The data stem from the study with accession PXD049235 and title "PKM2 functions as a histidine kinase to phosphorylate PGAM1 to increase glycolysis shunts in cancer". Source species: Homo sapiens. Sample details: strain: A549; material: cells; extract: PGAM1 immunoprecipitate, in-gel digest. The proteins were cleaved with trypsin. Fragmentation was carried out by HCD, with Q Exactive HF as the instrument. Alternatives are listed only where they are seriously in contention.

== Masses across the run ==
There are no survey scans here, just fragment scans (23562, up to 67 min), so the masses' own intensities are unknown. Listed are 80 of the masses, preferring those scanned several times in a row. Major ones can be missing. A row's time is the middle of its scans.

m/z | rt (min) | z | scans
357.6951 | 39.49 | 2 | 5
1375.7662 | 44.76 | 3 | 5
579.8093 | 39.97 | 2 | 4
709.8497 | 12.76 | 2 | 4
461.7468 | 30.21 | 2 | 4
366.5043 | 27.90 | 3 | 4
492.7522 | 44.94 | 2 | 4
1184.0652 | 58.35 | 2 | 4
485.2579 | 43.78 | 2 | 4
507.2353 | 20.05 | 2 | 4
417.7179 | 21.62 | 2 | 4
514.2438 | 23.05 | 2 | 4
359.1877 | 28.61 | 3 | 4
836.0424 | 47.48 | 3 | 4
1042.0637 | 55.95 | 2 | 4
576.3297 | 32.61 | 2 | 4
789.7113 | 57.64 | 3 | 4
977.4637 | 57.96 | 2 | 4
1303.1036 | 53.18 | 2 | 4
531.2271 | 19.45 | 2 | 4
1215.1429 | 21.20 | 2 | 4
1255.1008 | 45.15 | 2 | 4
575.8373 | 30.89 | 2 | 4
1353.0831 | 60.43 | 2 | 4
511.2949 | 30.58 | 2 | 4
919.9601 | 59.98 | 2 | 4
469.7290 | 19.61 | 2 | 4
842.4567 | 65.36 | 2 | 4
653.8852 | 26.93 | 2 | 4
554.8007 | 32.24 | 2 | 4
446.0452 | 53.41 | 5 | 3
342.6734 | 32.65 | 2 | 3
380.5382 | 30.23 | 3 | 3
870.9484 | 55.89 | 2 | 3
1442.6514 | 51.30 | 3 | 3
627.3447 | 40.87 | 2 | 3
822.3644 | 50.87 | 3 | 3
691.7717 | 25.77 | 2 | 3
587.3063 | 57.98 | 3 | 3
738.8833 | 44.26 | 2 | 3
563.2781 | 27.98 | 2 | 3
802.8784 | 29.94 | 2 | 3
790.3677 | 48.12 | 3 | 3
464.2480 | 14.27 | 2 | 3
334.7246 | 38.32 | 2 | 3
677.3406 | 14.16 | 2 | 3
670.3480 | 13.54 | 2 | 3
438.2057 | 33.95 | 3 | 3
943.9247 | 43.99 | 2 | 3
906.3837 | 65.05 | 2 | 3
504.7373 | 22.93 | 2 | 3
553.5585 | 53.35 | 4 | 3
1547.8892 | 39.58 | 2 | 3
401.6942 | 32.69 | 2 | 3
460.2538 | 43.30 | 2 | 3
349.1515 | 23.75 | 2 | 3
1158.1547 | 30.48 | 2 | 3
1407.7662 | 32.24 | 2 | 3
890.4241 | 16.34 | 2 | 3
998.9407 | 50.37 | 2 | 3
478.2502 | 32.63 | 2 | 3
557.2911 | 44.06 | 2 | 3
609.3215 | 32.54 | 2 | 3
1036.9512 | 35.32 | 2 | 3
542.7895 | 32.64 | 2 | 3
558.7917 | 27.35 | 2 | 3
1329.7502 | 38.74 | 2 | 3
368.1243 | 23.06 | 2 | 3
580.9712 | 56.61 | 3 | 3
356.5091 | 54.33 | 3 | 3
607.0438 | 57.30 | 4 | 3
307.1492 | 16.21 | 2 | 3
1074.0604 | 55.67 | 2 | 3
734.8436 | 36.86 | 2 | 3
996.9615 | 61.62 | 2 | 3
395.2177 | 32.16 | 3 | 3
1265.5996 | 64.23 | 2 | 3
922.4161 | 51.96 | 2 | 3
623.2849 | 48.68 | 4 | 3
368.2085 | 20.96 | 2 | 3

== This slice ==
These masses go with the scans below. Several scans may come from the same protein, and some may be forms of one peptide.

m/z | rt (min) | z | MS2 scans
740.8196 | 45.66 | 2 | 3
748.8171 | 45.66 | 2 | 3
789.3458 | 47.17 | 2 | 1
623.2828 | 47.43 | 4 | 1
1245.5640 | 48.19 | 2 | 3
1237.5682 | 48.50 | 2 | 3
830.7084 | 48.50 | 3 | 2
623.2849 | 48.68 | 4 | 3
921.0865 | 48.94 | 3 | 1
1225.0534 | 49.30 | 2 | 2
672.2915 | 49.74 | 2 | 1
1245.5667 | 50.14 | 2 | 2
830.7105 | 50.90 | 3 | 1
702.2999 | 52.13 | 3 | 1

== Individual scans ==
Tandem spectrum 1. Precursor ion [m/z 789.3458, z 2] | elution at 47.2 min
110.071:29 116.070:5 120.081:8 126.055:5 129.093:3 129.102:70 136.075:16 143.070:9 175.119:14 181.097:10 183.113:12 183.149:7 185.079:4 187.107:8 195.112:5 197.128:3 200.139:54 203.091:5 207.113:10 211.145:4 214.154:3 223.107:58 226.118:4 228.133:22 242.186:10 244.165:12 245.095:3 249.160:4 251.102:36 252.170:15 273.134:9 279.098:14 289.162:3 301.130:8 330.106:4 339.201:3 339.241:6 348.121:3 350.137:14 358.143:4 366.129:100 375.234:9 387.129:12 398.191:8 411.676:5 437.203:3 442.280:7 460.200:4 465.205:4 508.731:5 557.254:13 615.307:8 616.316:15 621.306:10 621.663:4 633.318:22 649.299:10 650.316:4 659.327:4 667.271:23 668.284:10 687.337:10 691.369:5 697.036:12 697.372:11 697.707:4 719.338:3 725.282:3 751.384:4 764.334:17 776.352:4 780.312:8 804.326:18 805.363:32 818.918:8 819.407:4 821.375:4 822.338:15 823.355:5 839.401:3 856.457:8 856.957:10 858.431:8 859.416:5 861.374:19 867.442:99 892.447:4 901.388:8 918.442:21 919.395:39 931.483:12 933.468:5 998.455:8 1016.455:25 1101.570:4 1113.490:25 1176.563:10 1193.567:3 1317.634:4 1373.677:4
Rank 1: SYDVPPPPMEPDHP
Match probability: 99%
Protein: Phosphoglycerate mutase 1 (PGAM1, P18669) (or a close relative)
Fragment assignments:
imm. H: 110.071
y1: 116.070
imm. Y: 136.075
a2: 223.107
b2: 251.102
b3-H2O: 348.121
internal-PME: 358.143
b3: 366.129
y7^2+: 411.676
a4: 437.203
y8^2+: 460.200
b4: 465.205
y9^2+: 508.731
y10^2+: 557.254
internal-PPPPME: 649.299
internal-PPMEPD: 667.271
y6: 725.282
y7-H2O: 804.326
y7: 822.338
y8-H2O: 901.388
y8: 919.395
y9-H2O: 998.455
y9: 1016.455
b10: 1113.490

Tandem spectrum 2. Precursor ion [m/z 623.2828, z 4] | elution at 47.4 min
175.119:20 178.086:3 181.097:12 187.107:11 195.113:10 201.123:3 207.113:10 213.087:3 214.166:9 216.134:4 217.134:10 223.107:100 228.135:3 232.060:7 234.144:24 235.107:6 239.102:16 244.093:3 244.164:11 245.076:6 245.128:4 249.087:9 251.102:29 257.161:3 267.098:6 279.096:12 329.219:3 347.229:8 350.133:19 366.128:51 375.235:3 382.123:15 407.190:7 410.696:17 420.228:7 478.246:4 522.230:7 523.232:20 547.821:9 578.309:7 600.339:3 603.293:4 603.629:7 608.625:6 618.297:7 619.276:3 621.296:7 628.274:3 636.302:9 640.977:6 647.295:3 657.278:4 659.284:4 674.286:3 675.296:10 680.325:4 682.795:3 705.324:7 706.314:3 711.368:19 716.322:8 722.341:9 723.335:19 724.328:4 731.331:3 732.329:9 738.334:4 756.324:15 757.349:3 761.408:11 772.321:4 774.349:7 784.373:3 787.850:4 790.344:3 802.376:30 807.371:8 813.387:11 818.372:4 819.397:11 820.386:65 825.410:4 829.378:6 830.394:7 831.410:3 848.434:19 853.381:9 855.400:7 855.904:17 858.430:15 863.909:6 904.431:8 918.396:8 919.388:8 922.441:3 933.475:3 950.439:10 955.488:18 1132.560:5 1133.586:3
Rank 1: SYDVPPPPM[+15.9949]EPDH[+57.0215]PFYSNISK
Match probability: 25%
Competing matches: SYDVPPPPM[+15.9949]E[+57.0215]PDHPFYSNISK 5%
The doubt is over which residue is modified.
Protein: Phosphoglycerate mutase 1 (PGAM1, P18669) (or a close relative), if the peptide is right
Fragment assignments for the first candidate:
y2-H2O: 216.134
a2: 223.107
y2: 234.144
b2: 251.102
y3-H2O: 329.219
y3: 347.229
b3: 366.128
y8^2+: 478.246
y6: 711.368
y7: 858.430
y8: 955.488

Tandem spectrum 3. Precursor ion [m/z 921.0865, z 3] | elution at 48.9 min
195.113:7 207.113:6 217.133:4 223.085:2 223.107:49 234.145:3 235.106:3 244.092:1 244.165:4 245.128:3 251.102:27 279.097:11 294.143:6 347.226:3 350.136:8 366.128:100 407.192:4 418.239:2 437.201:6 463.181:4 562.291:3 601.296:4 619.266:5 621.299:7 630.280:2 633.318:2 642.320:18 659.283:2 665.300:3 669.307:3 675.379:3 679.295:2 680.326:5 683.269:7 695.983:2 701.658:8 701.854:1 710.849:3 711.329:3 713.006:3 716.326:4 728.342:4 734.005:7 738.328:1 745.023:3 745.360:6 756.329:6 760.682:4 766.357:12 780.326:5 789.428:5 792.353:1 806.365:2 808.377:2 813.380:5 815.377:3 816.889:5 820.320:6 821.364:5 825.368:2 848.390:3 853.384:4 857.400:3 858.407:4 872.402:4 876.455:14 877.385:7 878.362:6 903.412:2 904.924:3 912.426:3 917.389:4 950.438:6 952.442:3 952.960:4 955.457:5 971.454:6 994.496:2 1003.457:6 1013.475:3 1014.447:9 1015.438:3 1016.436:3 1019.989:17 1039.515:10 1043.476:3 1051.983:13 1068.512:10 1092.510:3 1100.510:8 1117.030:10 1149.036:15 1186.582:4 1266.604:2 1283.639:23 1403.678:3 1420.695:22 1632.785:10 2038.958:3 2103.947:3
Compared with scan 1, this peptide measures about 1183.56 Da heavier. Shared peaks include scan 1's b2 and b3. Moved by the same mass, divided by the ion's charge: scan 1's y7^2+ to 1003.457 (y16^2+ here), y8^2+ to 1051.983 (y17^2+ here), y10^2+ to 1149.036 (y19^2+ here).
Rank 1: SYDVPPPPM[+15.9949]EPDHPFYSNISK[+57.0215]DR
Match probability: 50%
Competing matches: SYDVPPPPM[+15.9949]EPDHPFYSNISKD[+57.0215]R 5%
The doubt is over which residue is modified.
Protein: Phosphoglycerate mutase 1 (PGAM1, P18669) (or a close relative), if the peptide is right
Fragment assignments for the first candidate:
internal-PP: 195.113
internal-PF-CO: 217.133
a2: 223.107
internal-PF: 245.128
b2: 251.102
internal-YD: 279.097
b3: 366.128
y4: 562.291
y10-H2O^2+: 633.318
y10^2+: 642.320
internal-PPPPM[+15.9949]E: 665.300
y5: 675.379
internal-PPM[+15.9949]EPD: 683.269
y11-H2O^2+: 701.854
y11^2+: 710.849
y6: 789.428
y13-NH3^2+: 808.377
y13^2+: 816.889
y14-H2O^2+: 872.402
y7: 876.455
y16-CH4SO^2+: 971.454
y16^2+: 1003.457
y17-CH4SO^2+: 1019.989
y8: 1039.515
y17-NH3^2+: 1043.476
y17^2+: 1051.983
y19-CH4SO^2+: 1117.030
y19^2+: 1149.036
y9: 1186.582
y10-NH3: 1266.604
y10: 1283.639
y11-NH3: 1403.678
y11: 1420.695
y13: 1632.785
y17-CH4SO: 2038.958

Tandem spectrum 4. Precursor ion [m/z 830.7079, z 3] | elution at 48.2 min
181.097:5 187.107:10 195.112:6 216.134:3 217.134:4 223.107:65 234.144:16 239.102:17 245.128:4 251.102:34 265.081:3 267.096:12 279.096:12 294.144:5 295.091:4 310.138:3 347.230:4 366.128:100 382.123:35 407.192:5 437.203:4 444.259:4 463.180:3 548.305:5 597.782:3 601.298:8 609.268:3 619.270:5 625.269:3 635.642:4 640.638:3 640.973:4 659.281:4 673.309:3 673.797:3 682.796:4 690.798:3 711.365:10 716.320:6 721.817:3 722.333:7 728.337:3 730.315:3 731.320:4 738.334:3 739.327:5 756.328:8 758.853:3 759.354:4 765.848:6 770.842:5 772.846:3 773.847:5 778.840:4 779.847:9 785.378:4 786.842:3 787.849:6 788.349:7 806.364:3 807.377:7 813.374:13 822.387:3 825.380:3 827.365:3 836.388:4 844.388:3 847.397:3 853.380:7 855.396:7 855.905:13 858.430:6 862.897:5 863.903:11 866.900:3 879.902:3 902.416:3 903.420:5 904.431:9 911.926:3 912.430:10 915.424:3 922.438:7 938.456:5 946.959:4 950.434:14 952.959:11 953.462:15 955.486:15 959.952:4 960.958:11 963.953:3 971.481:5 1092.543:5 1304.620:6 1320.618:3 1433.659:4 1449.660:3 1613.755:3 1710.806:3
Rank 1: none found

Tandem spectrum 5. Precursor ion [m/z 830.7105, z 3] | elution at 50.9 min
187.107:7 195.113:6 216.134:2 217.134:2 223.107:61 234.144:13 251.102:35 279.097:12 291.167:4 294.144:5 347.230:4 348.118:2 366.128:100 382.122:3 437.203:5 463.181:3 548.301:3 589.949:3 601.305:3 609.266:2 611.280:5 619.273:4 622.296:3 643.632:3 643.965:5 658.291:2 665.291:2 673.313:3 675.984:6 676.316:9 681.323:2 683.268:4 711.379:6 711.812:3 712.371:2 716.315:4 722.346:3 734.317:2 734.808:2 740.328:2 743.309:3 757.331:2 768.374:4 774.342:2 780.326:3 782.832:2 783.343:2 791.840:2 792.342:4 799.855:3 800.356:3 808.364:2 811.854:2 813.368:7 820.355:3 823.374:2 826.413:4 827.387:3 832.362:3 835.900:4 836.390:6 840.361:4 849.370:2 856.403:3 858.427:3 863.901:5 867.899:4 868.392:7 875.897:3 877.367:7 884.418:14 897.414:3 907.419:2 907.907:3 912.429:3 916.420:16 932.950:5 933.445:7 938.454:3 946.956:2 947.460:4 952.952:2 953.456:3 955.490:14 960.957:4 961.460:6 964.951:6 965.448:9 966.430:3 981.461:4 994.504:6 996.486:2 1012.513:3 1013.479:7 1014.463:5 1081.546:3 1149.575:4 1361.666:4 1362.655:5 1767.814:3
Compared with scan 1, the neutral mass is about 912.43 Da heavier. Recurring here: scan 1's b2 and b3. Shifted by that mass, divided by the ion's charge: scan 1's y7^2+ to 867.899 (y14^2+ here), y8^2+ to 916.420 (y15^2+ here), y9^2+ to 964.951 (y16^2+ here), y10^2+ to 1013.479 (y17^2+ here).
Rank 1: SYDVPPPPM[+15.9949]EPDH[+57.0215]PFYSNISK
Match probability: 70%
Protein: Phosphoglycerate mutase 1 (PGAM1, P18669) (or a close relative), if the peptide is right
Fragment assignments:
internal-PP: 195.113
y2-H2O: 216.134
a2: 223.107
y2: 234.144
b2: 251.102
internal-YD: 279.097
y3: 347.230
b3-H2O: 348.118
b3: 366.128
y5: 548.301
internal-PFYSN: 609.266
y11^2+: 681.323
internal-PPM[+15.9949]EPD: 683.268
y6: 711.379
y14-CH4SO^2+: 835.900
y7: 858.427
y14^2+: 867.899
y15-CH4SO^2+: 884.418
y15-H2O^2+: 907.419
y15-NH3^2+: 907.907
y15^2+: 916.420
y16-CH4SO^2+: 932.950
y16-CH4SO^2+ iso1: 933.445
y8-NH3: 938.454
y8: 955.490
y16^2+: 964.951
y16^2+ iso1: 965.448
y17^2+: 1013.479
y9: 1149.575
y11: 1361.666

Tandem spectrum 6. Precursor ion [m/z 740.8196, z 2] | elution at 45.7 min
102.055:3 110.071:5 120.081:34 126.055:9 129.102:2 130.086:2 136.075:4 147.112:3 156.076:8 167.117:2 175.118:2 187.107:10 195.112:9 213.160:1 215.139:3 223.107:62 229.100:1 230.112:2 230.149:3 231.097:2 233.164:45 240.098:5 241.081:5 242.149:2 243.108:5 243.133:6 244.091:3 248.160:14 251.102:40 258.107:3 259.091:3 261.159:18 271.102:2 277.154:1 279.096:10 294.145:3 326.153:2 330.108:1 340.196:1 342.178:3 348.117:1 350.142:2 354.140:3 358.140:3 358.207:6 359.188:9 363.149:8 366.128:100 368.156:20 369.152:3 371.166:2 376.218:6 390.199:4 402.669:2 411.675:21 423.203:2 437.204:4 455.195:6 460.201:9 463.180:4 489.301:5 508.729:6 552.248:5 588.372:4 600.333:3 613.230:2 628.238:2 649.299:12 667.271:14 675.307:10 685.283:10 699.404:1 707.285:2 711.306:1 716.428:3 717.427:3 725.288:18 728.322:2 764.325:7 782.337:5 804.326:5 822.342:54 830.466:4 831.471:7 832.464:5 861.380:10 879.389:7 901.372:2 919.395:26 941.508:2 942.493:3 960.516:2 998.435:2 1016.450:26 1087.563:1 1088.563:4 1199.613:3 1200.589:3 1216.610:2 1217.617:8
Compared with scan 1, this peptide measures about 97.05 Da lighter. The peaks in common include scan 1's b2 and b3. Moved by the same mass, divided by the ion's charge: scan 1's y6 to 628.238 (y5 here), y7 to 725.288 (y6 here), y7^2+ to 363.149 (y6^2+ here), y8 to 822.342 (y7 here), y8^2+ to 411.675 (y7^2+ here).
Rank 1: SYDVPPPPMEPDH
Match probability: 99%
Protein: Phosphoglycerate mutase 1 (PGAM1, P18669) (or a close relative)
Fragment assignments:
imm. E: 102.055
imm. H: 110.071
imm. Y: 136.075
y1: 156.076
internal-PP-CO: 167.117
internal-PP: 195.112
a2: 223.107
internal-PM: 229.100
b2: 251.102
y2: 271.102
internal-YD: 279.096
internal-PPM: 326.153
b3-H2O: 348.117
y3-H2O: 350.142
y6-H2O^2+: 354.140
internal-PME: 358.140
y6^2+: 363.149
b3: 366.128
y3: 368.156
y7-H2O^2+: 402.669
y7^2+: 411.675
internal-PPPM: 423.203
internal-PPME: 455.195
y8^2+: 460.201
y9^2+: 508.729
internal-PPPME: 552.248
y5: 628.238
internal-PPPPME: 649.299
internal-PPMEPD: 667.271
y6-H2O: 707.285
y6: 725.288
y7-H2O: 804.326
y7: 822.342
y8: 919.395
y9-H2O: 998.435
y9: 1016.450

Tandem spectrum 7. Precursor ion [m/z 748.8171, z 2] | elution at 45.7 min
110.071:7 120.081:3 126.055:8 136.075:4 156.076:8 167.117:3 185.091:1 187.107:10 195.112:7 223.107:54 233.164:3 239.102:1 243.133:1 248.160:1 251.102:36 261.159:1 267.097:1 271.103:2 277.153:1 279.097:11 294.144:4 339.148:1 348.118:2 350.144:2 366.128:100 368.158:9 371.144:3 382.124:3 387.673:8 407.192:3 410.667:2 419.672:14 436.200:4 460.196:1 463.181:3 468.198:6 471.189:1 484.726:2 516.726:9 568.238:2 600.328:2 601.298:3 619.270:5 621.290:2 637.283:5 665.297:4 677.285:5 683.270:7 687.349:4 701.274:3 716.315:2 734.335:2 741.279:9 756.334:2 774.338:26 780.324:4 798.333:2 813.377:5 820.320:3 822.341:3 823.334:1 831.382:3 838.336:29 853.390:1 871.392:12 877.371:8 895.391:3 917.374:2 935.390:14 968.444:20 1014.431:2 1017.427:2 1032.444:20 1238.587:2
Compared with scan 6, the neutral mass is about 15.99 Da heavier. Recurring here: that scan's b2, b3, y1, y2 and y3. Moved by the same mass, divided by the ion's charge: that scan's y6 to 741.279, y6^2+ to 371.144, y7 to 838.336, y7^2+ to 419.672, y8 to 935.390.
Rank 1: SYDVPPPPM[+15.9949]EPDH
Match probability: 95%
Protein: Phosphoglycerate mutase 1 (PGAM1, P18669) (or a close relative)
Fragment assignments:
imm. H: 110.071
imm. Y: 136.075
y1: 156.076
internal-PP-CO: 167.117
internal-PP: 195.112
a2: 223.107
b2: 251.102
y2: 271.103
internal-YD: 279.097
y6-CH4SO^2+: 339.148
b3-H2O: 348.118
y3-H2O: 350.144
b3: 366.128
y3: 368.158
y6^2+: 371.144
y7-CH4SO^2+: 387.673
y7-H2O^2+: 410.667
y7^2+: 419.672
y8-CH4SO^2+: 436.200
y8^2+: 468.198
internal-PPM[+15.9949]E: 471.189
y9-CH4SO^2+: 484.726
y9^2+: 516.726
internal-PPPM[+15.9949]E: 568.238
internal-PPPPM[+15.9949]E: 665.297
y6-CH4SO: 677.285
internal-PPM[+15.9949]EPD: 683.270
y6: 741.279
y7-CH4SO: 774.338
y7-H2O: 820.320
y7: 838.336
y8-CH4SO: 871.392
y8-H2O: 917.374
y8: 935.390
y9-CH4SO: 968.444
y9-H2O: 1014.431
y9: 1032.444

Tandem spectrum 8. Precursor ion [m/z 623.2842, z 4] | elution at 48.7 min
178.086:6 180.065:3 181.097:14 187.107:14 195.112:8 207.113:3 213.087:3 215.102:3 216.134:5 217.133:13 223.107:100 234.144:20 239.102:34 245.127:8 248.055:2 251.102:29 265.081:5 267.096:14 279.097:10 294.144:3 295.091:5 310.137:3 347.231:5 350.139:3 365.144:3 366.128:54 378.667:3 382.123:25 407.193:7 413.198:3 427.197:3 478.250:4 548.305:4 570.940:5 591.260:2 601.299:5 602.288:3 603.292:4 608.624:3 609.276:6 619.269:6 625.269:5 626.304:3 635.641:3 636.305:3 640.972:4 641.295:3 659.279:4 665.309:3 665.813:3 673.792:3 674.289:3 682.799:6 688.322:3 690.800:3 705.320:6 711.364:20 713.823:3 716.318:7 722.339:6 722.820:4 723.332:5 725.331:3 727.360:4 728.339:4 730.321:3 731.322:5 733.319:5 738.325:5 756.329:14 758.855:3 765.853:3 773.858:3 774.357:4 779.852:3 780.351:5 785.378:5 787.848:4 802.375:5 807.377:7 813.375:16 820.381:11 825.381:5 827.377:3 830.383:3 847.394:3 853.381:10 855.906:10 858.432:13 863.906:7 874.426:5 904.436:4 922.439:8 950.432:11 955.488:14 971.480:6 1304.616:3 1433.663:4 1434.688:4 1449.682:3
Rank 1: SYD[+57.0215]VPPPPM[+15.9949]EPDHPFYSNISK
Match probability: 20%
Competing matches: [+57.0215]-SYDVPPPPM[+15.9949]EPDHPFYSNISK 5%
The doubt is over which residue is modified.
Protein: Phosphoglycerate mutase 1 (PGAM1, P18669) (or a close relative), if the peptide is right
Fragment assignments for the first candidate:
y2-H2O: 216.134
a2: 223.107
y2: 234.144
b2: 251.102
y3: 347.231
internal-YSN: 365.144
y8^2+: 478.250
y5: 548.305
b5: 619.269
y6: 711.364
b6: 716.318
a7: 785.378
b7: 813.375
y14-H2O^2+: 830.383
y7: 858.432
y8: 955.488
y11: 1304.616
y12: 1433.663

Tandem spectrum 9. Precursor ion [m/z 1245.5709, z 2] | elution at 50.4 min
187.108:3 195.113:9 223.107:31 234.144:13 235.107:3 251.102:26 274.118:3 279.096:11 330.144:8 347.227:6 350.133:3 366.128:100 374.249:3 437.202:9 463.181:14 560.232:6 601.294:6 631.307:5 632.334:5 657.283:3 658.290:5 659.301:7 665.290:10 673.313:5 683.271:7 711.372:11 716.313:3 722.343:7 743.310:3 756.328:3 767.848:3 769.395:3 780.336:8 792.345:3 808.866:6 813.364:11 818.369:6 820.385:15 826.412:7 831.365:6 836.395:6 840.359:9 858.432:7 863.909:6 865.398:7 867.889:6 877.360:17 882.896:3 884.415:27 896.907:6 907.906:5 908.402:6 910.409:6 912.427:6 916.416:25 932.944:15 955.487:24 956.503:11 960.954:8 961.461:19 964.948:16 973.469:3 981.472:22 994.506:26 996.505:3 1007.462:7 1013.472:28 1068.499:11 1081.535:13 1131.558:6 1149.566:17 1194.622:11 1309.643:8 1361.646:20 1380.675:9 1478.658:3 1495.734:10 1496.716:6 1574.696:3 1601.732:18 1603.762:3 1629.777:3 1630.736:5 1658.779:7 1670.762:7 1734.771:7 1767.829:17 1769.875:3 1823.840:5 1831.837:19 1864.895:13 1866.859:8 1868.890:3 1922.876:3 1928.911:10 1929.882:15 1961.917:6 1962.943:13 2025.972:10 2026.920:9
Compared with scan 7, this peptide measures about 993.51 Da heavier. The peaks in common include that scan's b2 and b3. Shifted by that mass, divided by the ion's charge: scan 7's y1 to 1149.566 (y9 here), y3 to 1361.646 (y11 here), y6 to 1734.771 (y14 here), y6^2+ to 867.889 (y14^2+ here), y7 to 1831.837 (y15 here).
Rank 1: SYDVPPPPM[+15.9949]EPDH[+57.0215]PFYSNISK
Match probability: 85%
Protein: Phosphoglycerate mutase 1 (PGAM1, P18669) (or a close relative)
Fragment assignments:
a2: 223.107
y2: 234.144
b2: 251.102
y3: 347.227
b3: 366.128
a6: 631.307
b6: 659.301
internal-PPPPM[+15.9949]E: 665.290
internal-PPM[+15.9949]EPD: 683.271
y6: 711.372
y7: 858.432
y14^2+: 867.889
y15-CH4SO^2+: 884.415
y15-NH3^2+: 907.906
y15-NH3^2+ iso1: 908.402
y15^2+: 916.416
y16-CH4SO^2+: 932.944
y8: 955.487
y16^2+: 964.948
y17-CH4SO^2+: 981.472
y17^2+: 1013.472
y9-H2O: 1131.558
y9: 1149.566
y11: 1361.646
y14: 1734.771
y15-CH4SO: 1767.829
y15: 1831.837

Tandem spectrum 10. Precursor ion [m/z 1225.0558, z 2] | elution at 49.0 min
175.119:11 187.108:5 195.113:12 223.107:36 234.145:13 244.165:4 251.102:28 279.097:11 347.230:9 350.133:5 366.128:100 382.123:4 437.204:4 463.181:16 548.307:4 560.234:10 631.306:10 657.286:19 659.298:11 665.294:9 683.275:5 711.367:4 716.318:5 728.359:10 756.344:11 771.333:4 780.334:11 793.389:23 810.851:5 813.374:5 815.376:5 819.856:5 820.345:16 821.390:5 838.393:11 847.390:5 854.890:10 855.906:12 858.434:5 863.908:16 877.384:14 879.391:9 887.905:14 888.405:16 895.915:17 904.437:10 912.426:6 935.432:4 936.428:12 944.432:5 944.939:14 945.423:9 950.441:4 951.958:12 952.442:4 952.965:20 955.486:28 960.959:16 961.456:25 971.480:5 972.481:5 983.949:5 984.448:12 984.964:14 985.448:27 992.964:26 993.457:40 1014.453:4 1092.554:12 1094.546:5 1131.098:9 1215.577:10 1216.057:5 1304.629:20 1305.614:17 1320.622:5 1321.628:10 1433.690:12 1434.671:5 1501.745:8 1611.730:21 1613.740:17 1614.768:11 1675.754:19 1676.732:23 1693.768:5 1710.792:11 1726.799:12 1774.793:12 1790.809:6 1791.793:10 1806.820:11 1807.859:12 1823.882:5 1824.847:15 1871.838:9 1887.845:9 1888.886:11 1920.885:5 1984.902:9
Relative to scan 9, the neutral mass is about 41.03 Da lighter. Shared peaks include scan 9's b2, b3, b6, y2, y3, y6, y7 and y8. Moved by the same mass, divided by the ion's charge: scan 9's y14 to 1693.768, y14^2+ to 847.390, y15 to 1790.809, y15^2+ to 895.915, y16^2+ to 944.432.
Rank 1: SYDVPPPP[+15.9949]M[+15.9949]EPDHPFYSNISK
Match probability: 50%
Competing matches: SYDVP[+15.9949]PPPM[+15.9949]EPDHPFYSNISK 15%; SYDVPP[+15.9949]PPM[+15.9949]EPDHPFYSNISK 10%; SYDVPPP[+15.9949]PM[+15.9949]EPDHPFYSNISK 5%
The doubt is over which residue is modified.
Protein: Phosphoglycerate mutase 1 (PGAM1, P18669) (or a close relative), if the peptide is right
Fragment assignments for the first candidate:
a2: 223.107
y2: 234.145
b2: 251.102
y3: 347.230
b3: 366.128
y5: 548.307
a6: 631.306
b6: 659.298
y6: 711.367
a7: 728.359
b7: 756.344
y14-CH4SO^2+: 815.376
y14^2+: 847.390
y7: 858.434
y15-CH4SO^2+: 863.908
y15^2+: 895.915
y16-H2O^2+: 935.432
y16^2+: 944.432
b9-CH4SO: 952.442
y8: 955.486
y17-CH4SO^2+: 960.959
y17-CH4SO^2+ iso1: 961.456
y17-H2O^2+: 983.949
y17-NH3^2+: 984.448
y17^2+: 992.964
y9: 1092.554
precursor-H2O^2+: 1216.057
y11: 1304.629
y12: 1433.690
y14-H2O: 1675.754
y14-NH3: 1676.732
y14: 1693.768
y15-CH4SO: 1726.799
y15: 1790.809
y16: 1887.845
y17: 1984.902

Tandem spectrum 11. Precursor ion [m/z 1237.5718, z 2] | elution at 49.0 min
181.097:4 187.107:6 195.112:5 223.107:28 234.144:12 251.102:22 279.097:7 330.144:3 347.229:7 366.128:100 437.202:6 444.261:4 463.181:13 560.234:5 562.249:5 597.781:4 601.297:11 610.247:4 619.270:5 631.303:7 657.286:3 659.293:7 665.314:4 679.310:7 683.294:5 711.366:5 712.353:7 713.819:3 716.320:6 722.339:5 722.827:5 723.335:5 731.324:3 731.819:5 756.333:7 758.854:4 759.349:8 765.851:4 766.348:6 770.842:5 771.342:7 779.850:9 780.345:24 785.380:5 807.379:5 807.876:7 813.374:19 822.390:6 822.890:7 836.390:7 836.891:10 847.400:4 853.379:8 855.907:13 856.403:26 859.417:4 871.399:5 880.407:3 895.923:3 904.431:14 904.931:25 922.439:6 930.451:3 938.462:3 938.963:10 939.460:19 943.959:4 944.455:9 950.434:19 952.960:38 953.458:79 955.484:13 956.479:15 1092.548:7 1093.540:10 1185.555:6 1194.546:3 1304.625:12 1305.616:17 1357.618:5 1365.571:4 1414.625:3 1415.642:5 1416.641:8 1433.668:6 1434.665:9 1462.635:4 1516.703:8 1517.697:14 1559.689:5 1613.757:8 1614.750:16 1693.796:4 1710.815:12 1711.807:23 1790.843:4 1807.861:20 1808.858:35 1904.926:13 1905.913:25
Rank 1: unknown

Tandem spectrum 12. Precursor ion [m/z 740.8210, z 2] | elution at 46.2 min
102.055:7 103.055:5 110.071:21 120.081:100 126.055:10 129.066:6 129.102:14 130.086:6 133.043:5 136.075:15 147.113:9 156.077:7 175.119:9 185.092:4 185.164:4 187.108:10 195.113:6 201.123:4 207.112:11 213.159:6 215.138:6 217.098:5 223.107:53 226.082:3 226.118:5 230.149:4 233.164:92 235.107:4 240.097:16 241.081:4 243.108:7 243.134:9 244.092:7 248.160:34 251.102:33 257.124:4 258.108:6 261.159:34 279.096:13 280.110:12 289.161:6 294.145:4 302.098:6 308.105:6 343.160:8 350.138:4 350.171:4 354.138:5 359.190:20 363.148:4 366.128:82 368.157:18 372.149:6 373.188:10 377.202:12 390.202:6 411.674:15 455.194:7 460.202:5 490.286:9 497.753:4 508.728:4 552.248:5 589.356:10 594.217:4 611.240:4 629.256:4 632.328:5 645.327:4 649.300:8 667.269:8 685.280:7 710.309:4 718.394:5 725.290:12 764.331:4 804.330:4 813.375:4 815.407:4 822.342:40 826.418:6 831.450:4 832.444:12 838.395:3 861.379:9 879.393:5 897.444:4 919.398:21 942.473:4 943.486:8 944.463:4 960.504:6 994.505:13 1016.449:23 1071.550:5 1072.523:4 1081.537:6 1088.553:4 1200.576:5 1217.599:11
Same precursor as scan 6. Recurring here: that scan's y6, y6^2+, y7, y7^2+, y8, y8^2+, y9 and y9^2+.
Rank 1: SYDVPPPPMEPDH
Match probability: 99%
Protein: Phosphoglycerate mutase 1 (PGAM1, P18669) (or a close relative)
Fragment assignments:
imm. E: 102.055
imm. H: 110.071
imm. Y: 136.075
y1: 156.077
a2: 223.107
b2: 251.102
y6^2+: 363.148
b3: 366.128
y3: 368.157
y7^2+: 411.674
internal-PPME: 455.194
y8^2+: 460.202
y9^2+: 508.728
internal-PPPME: 552.248
internal-PPPPME: 649.300
internal-PPMEPD: 667.269
y6: 725.290
y7-H2O: 804.330
y7: 822.342
y8: 919.398
y9: 1016.449

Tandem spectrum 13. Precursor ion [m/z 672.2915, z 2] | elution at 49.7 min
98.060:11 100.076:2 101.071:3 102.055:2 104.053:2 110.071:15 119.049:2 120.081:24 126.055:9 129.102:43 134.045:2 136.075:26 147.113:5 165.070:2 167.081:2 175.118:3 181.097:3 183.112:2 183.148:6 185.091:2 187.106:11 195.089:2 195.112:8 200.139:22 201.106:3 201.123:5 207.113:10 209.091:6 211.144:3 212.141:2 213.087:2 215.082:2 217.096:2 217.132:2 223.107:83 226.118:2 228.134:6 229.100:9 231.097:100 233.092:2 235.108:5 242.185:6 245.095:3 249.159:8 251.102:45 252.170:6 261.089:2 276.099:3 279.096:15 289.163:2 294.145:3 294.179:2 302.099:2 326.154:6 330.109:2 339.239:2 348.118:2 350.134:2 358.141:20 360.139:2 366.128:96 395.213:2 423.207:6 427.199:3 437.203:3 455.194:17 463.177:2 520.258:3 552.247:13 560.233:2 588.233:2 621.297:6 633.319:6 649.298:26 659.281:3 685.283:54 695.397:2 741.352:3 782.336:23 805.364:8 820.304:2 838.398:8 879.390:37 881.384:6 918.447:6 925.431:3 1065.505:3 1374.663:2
Compared with scan 6, the neutral mass is about 137.06 Da lighter. Recurring here: that scan's b2 and b3. Shifted by that mass: that scan's y2 to 134.045 (y1 here), y3 to 231.097 (y2 here), y6 to 588.233 (y5 here), y7 to 685.283 (y6 here), y8 to 782.336 (y7 here).
Rank 1: SYDVPPPPMEPD
Match probability: 99%
Protein: Phosphoglycerate mutase 1 (PGAM1, P18669) (or a close relative)
Fragment assignments:
imm. E: 102.055
imm. M: 104.053
y1: 134.045
imm. Y: 136.075
internal-PP: 195.112
internal-PM-CO: 201.106
y2-H2O: 213.087
a2: 223.107
internal-PM: 229.100
y2: 231.097
b2-H2O: 233.092
b2: 251.102
internal-ME: 261.089
internal-YD: 279.096
internal-VPP: 294.179
internal-PPM: 326.154
b3-H2O: 348.118
internal-PME: 358.141
y3: 360.139
b3: 366.128
internal-PPPM: 423.207
internal-PPME: 455.194
internal-PPPPM: 520.258
internal-PPPME: 552.247
y5: 588.233
internal-PPPPME: 649.298
y6: 685.283
y7: 782.336
y8: 879.390

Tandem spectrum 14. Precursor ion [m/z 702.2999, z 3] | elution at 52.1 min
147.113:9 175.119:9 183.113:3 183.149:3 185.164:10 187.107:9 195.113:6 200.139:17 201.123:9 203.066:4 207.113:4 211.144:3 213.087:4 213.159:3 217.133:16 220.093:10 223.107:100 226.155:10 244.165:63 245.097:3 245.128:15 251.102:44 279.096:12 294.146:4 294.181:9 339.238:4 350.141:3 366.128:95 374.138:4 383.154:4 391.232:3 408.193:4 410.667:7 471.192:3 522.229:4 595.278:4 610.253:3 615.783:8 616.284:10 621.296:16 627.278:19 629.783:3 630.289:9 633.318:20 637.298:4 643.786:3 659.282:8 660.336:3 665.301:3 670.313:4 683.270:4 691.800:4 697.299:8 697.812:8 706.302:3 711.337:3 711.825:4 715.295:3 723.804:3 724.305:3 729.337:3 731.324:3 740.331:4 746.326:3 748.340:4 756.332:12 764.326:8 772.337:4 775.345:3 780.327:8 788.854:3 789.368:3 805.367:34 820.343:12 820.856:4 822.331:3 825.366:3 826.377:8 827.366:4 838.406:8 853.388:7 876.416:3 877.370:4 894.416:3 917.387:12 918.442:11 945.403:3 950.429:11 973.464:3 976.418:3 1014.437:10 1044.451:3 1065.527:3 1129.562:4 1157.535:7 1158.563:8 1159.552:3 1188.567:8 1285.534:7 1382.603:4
Relative to scan 9, this peptide measures about 385.25 Da lighter. Recurring here: that scan's b2 and b3. Moved by the same mass, divided by the ion's charge: that scan's y9 to 764.326 (y6 here), y11 to 976.418 (y8 here), y15^2+ to 723.804 (y12^2+ here), y16^2+ to 772.337 (y13^2+ here), y17^2+ to 820.856 (y14^2+ here).
Rank 1: SYDVPPPPM[+15.9949]EPDHPFYSN
Match probability: 95%
Protein: Phosphoglycerate mutase 1 (PGAM1, P18669) (or a close relative)
Fragment assignments:
y2-NH3: 203.066
y2: 220.093
a2: 223.107
b2: 251.102
internal-VPP: 294.181
b3: 366.128
internal-PM[+15.9949]E: 374.138
y3: 383.154
internal-VPPP: 391.232
internal-PFY: 408.193
internal-PPM[+15.9949]E: 471.192
y5-NH3: 610.253
y5: 627.278
internal-PPM[+15.9949]EPD: 683.270
y12-CH4SO^2+: 691.800
y12-NH3^2+: 715.295
y12^2+: 723.804
y12^2+ iso1: 724.305
y13-CH4SO^2+: 740.331
y6-H2O: 746.326
y6: 764.326
y13^2+: 772.337
y14-CH4SO^2+: 788.854
y14^2+: 820.856
y8: 976.418
y12-CH4SO: 1382.603

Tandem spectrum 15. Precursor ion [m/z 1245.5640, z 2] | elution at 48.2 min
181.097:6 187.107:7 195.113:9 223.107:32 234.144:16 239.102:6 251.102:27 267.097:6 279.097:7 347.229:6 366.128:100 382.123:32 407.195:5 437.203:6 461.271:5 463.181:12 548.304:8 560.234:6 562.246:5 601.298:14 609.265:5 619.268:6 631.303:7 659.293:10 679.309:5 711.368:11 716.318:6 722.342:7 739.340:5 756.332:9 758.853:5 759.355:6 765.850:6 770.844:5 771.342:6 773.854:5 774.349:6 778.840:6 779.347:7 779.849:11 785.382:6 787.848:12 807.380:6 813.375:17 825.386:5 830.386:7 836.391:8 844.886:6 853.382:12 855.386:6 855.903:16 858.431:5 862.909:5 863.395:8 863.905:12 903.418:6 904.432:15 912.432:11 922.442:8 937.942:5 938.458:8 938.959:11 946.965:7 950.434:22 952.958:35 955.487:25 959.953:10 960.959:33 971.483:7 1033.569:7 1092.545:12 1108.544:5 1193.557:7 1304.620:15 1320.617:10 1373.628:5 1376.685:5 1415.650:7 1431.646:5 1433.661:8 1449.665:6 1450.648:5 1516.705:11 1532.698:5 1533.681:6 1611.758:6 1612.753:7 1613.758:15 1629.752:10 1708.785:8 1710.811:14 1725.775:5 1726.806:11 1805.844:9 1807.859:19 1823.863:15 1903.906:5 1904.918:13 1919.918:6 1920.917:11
Rank 1: unassigned

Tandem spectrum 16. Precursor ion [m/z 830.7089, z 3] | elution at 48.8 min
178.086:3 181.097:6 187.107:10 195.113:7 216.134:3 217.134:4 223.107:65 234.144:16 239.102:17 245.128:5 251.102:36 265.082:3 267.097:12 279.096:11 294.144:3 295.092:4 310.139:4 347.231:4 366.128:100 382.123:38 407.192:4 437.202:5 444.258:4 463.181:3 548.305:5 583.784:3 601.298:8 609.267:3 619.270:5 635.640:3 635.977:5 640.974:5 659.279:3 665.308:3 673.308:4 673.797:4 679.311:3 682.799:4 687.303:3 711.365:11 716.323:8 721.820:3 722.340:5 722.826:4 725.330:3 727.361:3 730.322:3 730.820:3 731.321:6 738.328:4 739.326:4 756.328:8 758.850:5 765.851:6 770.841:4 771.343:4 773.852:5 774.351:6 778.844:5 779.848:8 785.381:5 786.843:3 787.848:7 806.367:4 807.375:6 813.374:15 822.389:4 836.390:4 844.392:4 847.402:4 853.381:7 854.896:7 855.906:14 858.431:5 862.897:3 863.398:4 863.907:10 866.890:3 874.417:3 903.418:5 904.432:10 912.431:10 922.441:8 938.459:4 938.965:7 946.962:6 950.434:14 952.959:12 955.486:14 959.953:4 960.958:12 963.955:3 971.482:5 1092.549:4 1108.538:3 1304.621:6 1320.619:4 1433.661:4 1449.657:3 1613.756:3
Rank 1: not identified

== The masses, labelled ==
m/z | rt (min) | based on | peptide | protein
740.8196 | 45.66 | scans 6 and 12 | SYDVPPPPMEPDH | PGAM1 (or a close relative)
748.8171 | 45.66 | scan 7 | SYDVPPPPM[+15.9949]EPDH | PGAM1 (or a close relative)
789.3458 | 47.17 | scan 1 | SYDVPPPPMEPDHP | PGAM1 (or a close relative)
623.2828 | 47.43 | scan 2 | SYDVPPPPM[+15.9949]EPDH[+57.0215]PFYSNISK (only a guess) | PGAM1 (or a close relative), if the peptide is right
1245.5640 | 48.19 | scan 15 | unknown | -
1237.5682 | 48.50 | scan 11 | unknown | -
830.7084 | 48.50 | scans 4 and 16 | unknown | -
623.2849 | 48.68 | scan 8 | SYD[+57.0215]VPPPPM[+15.9949]EPDHPFYSNISK (only a guess) | PGAM1 (or a close relative), if the peptide is right
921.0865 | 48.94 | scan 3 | SYDVPPPPM[+15.9949]EPDHPFYSNISK[+57.0215]DR (uncertain) | PGAM1 (or a close relative), if the peptide is right
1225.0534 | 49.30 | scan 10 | SYDVPPPP[+15.9949]M[+15.9949]EPDHPFYSNISK (uncertain) | PGAM1 (or a close relative), if the peptide is right
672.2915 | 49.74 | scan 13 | SYDVPPPPMEPD | PGAM1 (or a close relative)
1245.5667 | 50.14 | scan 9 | SYDVPPPPM[+15.9949]EPDH[+57.0215]PFYSNISK | PGAM1 (or a close relative)
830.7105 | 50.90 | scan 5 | SYDVPPPPM[+15.9949]EPDH[+57.0215]PFYSNISK (uncertain) | PGAM1 (or a close relative), if the peptide is right
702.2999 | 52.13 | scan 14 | SYDVPPPPM[+15.9949]EPDHPFYSN | PGAM1 (or a close relative)

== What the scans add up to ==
- Scans 1, 6, 7, 9, 12, 13 and 14: 5 peptides of Phosphoglycerate mutase 1 (PGAM1, P18669). These scans cover residues 118-138 of its 254 residues. Each could also come from a close relative. Scans 2, 3, 5, 8 and 10 may belong here too.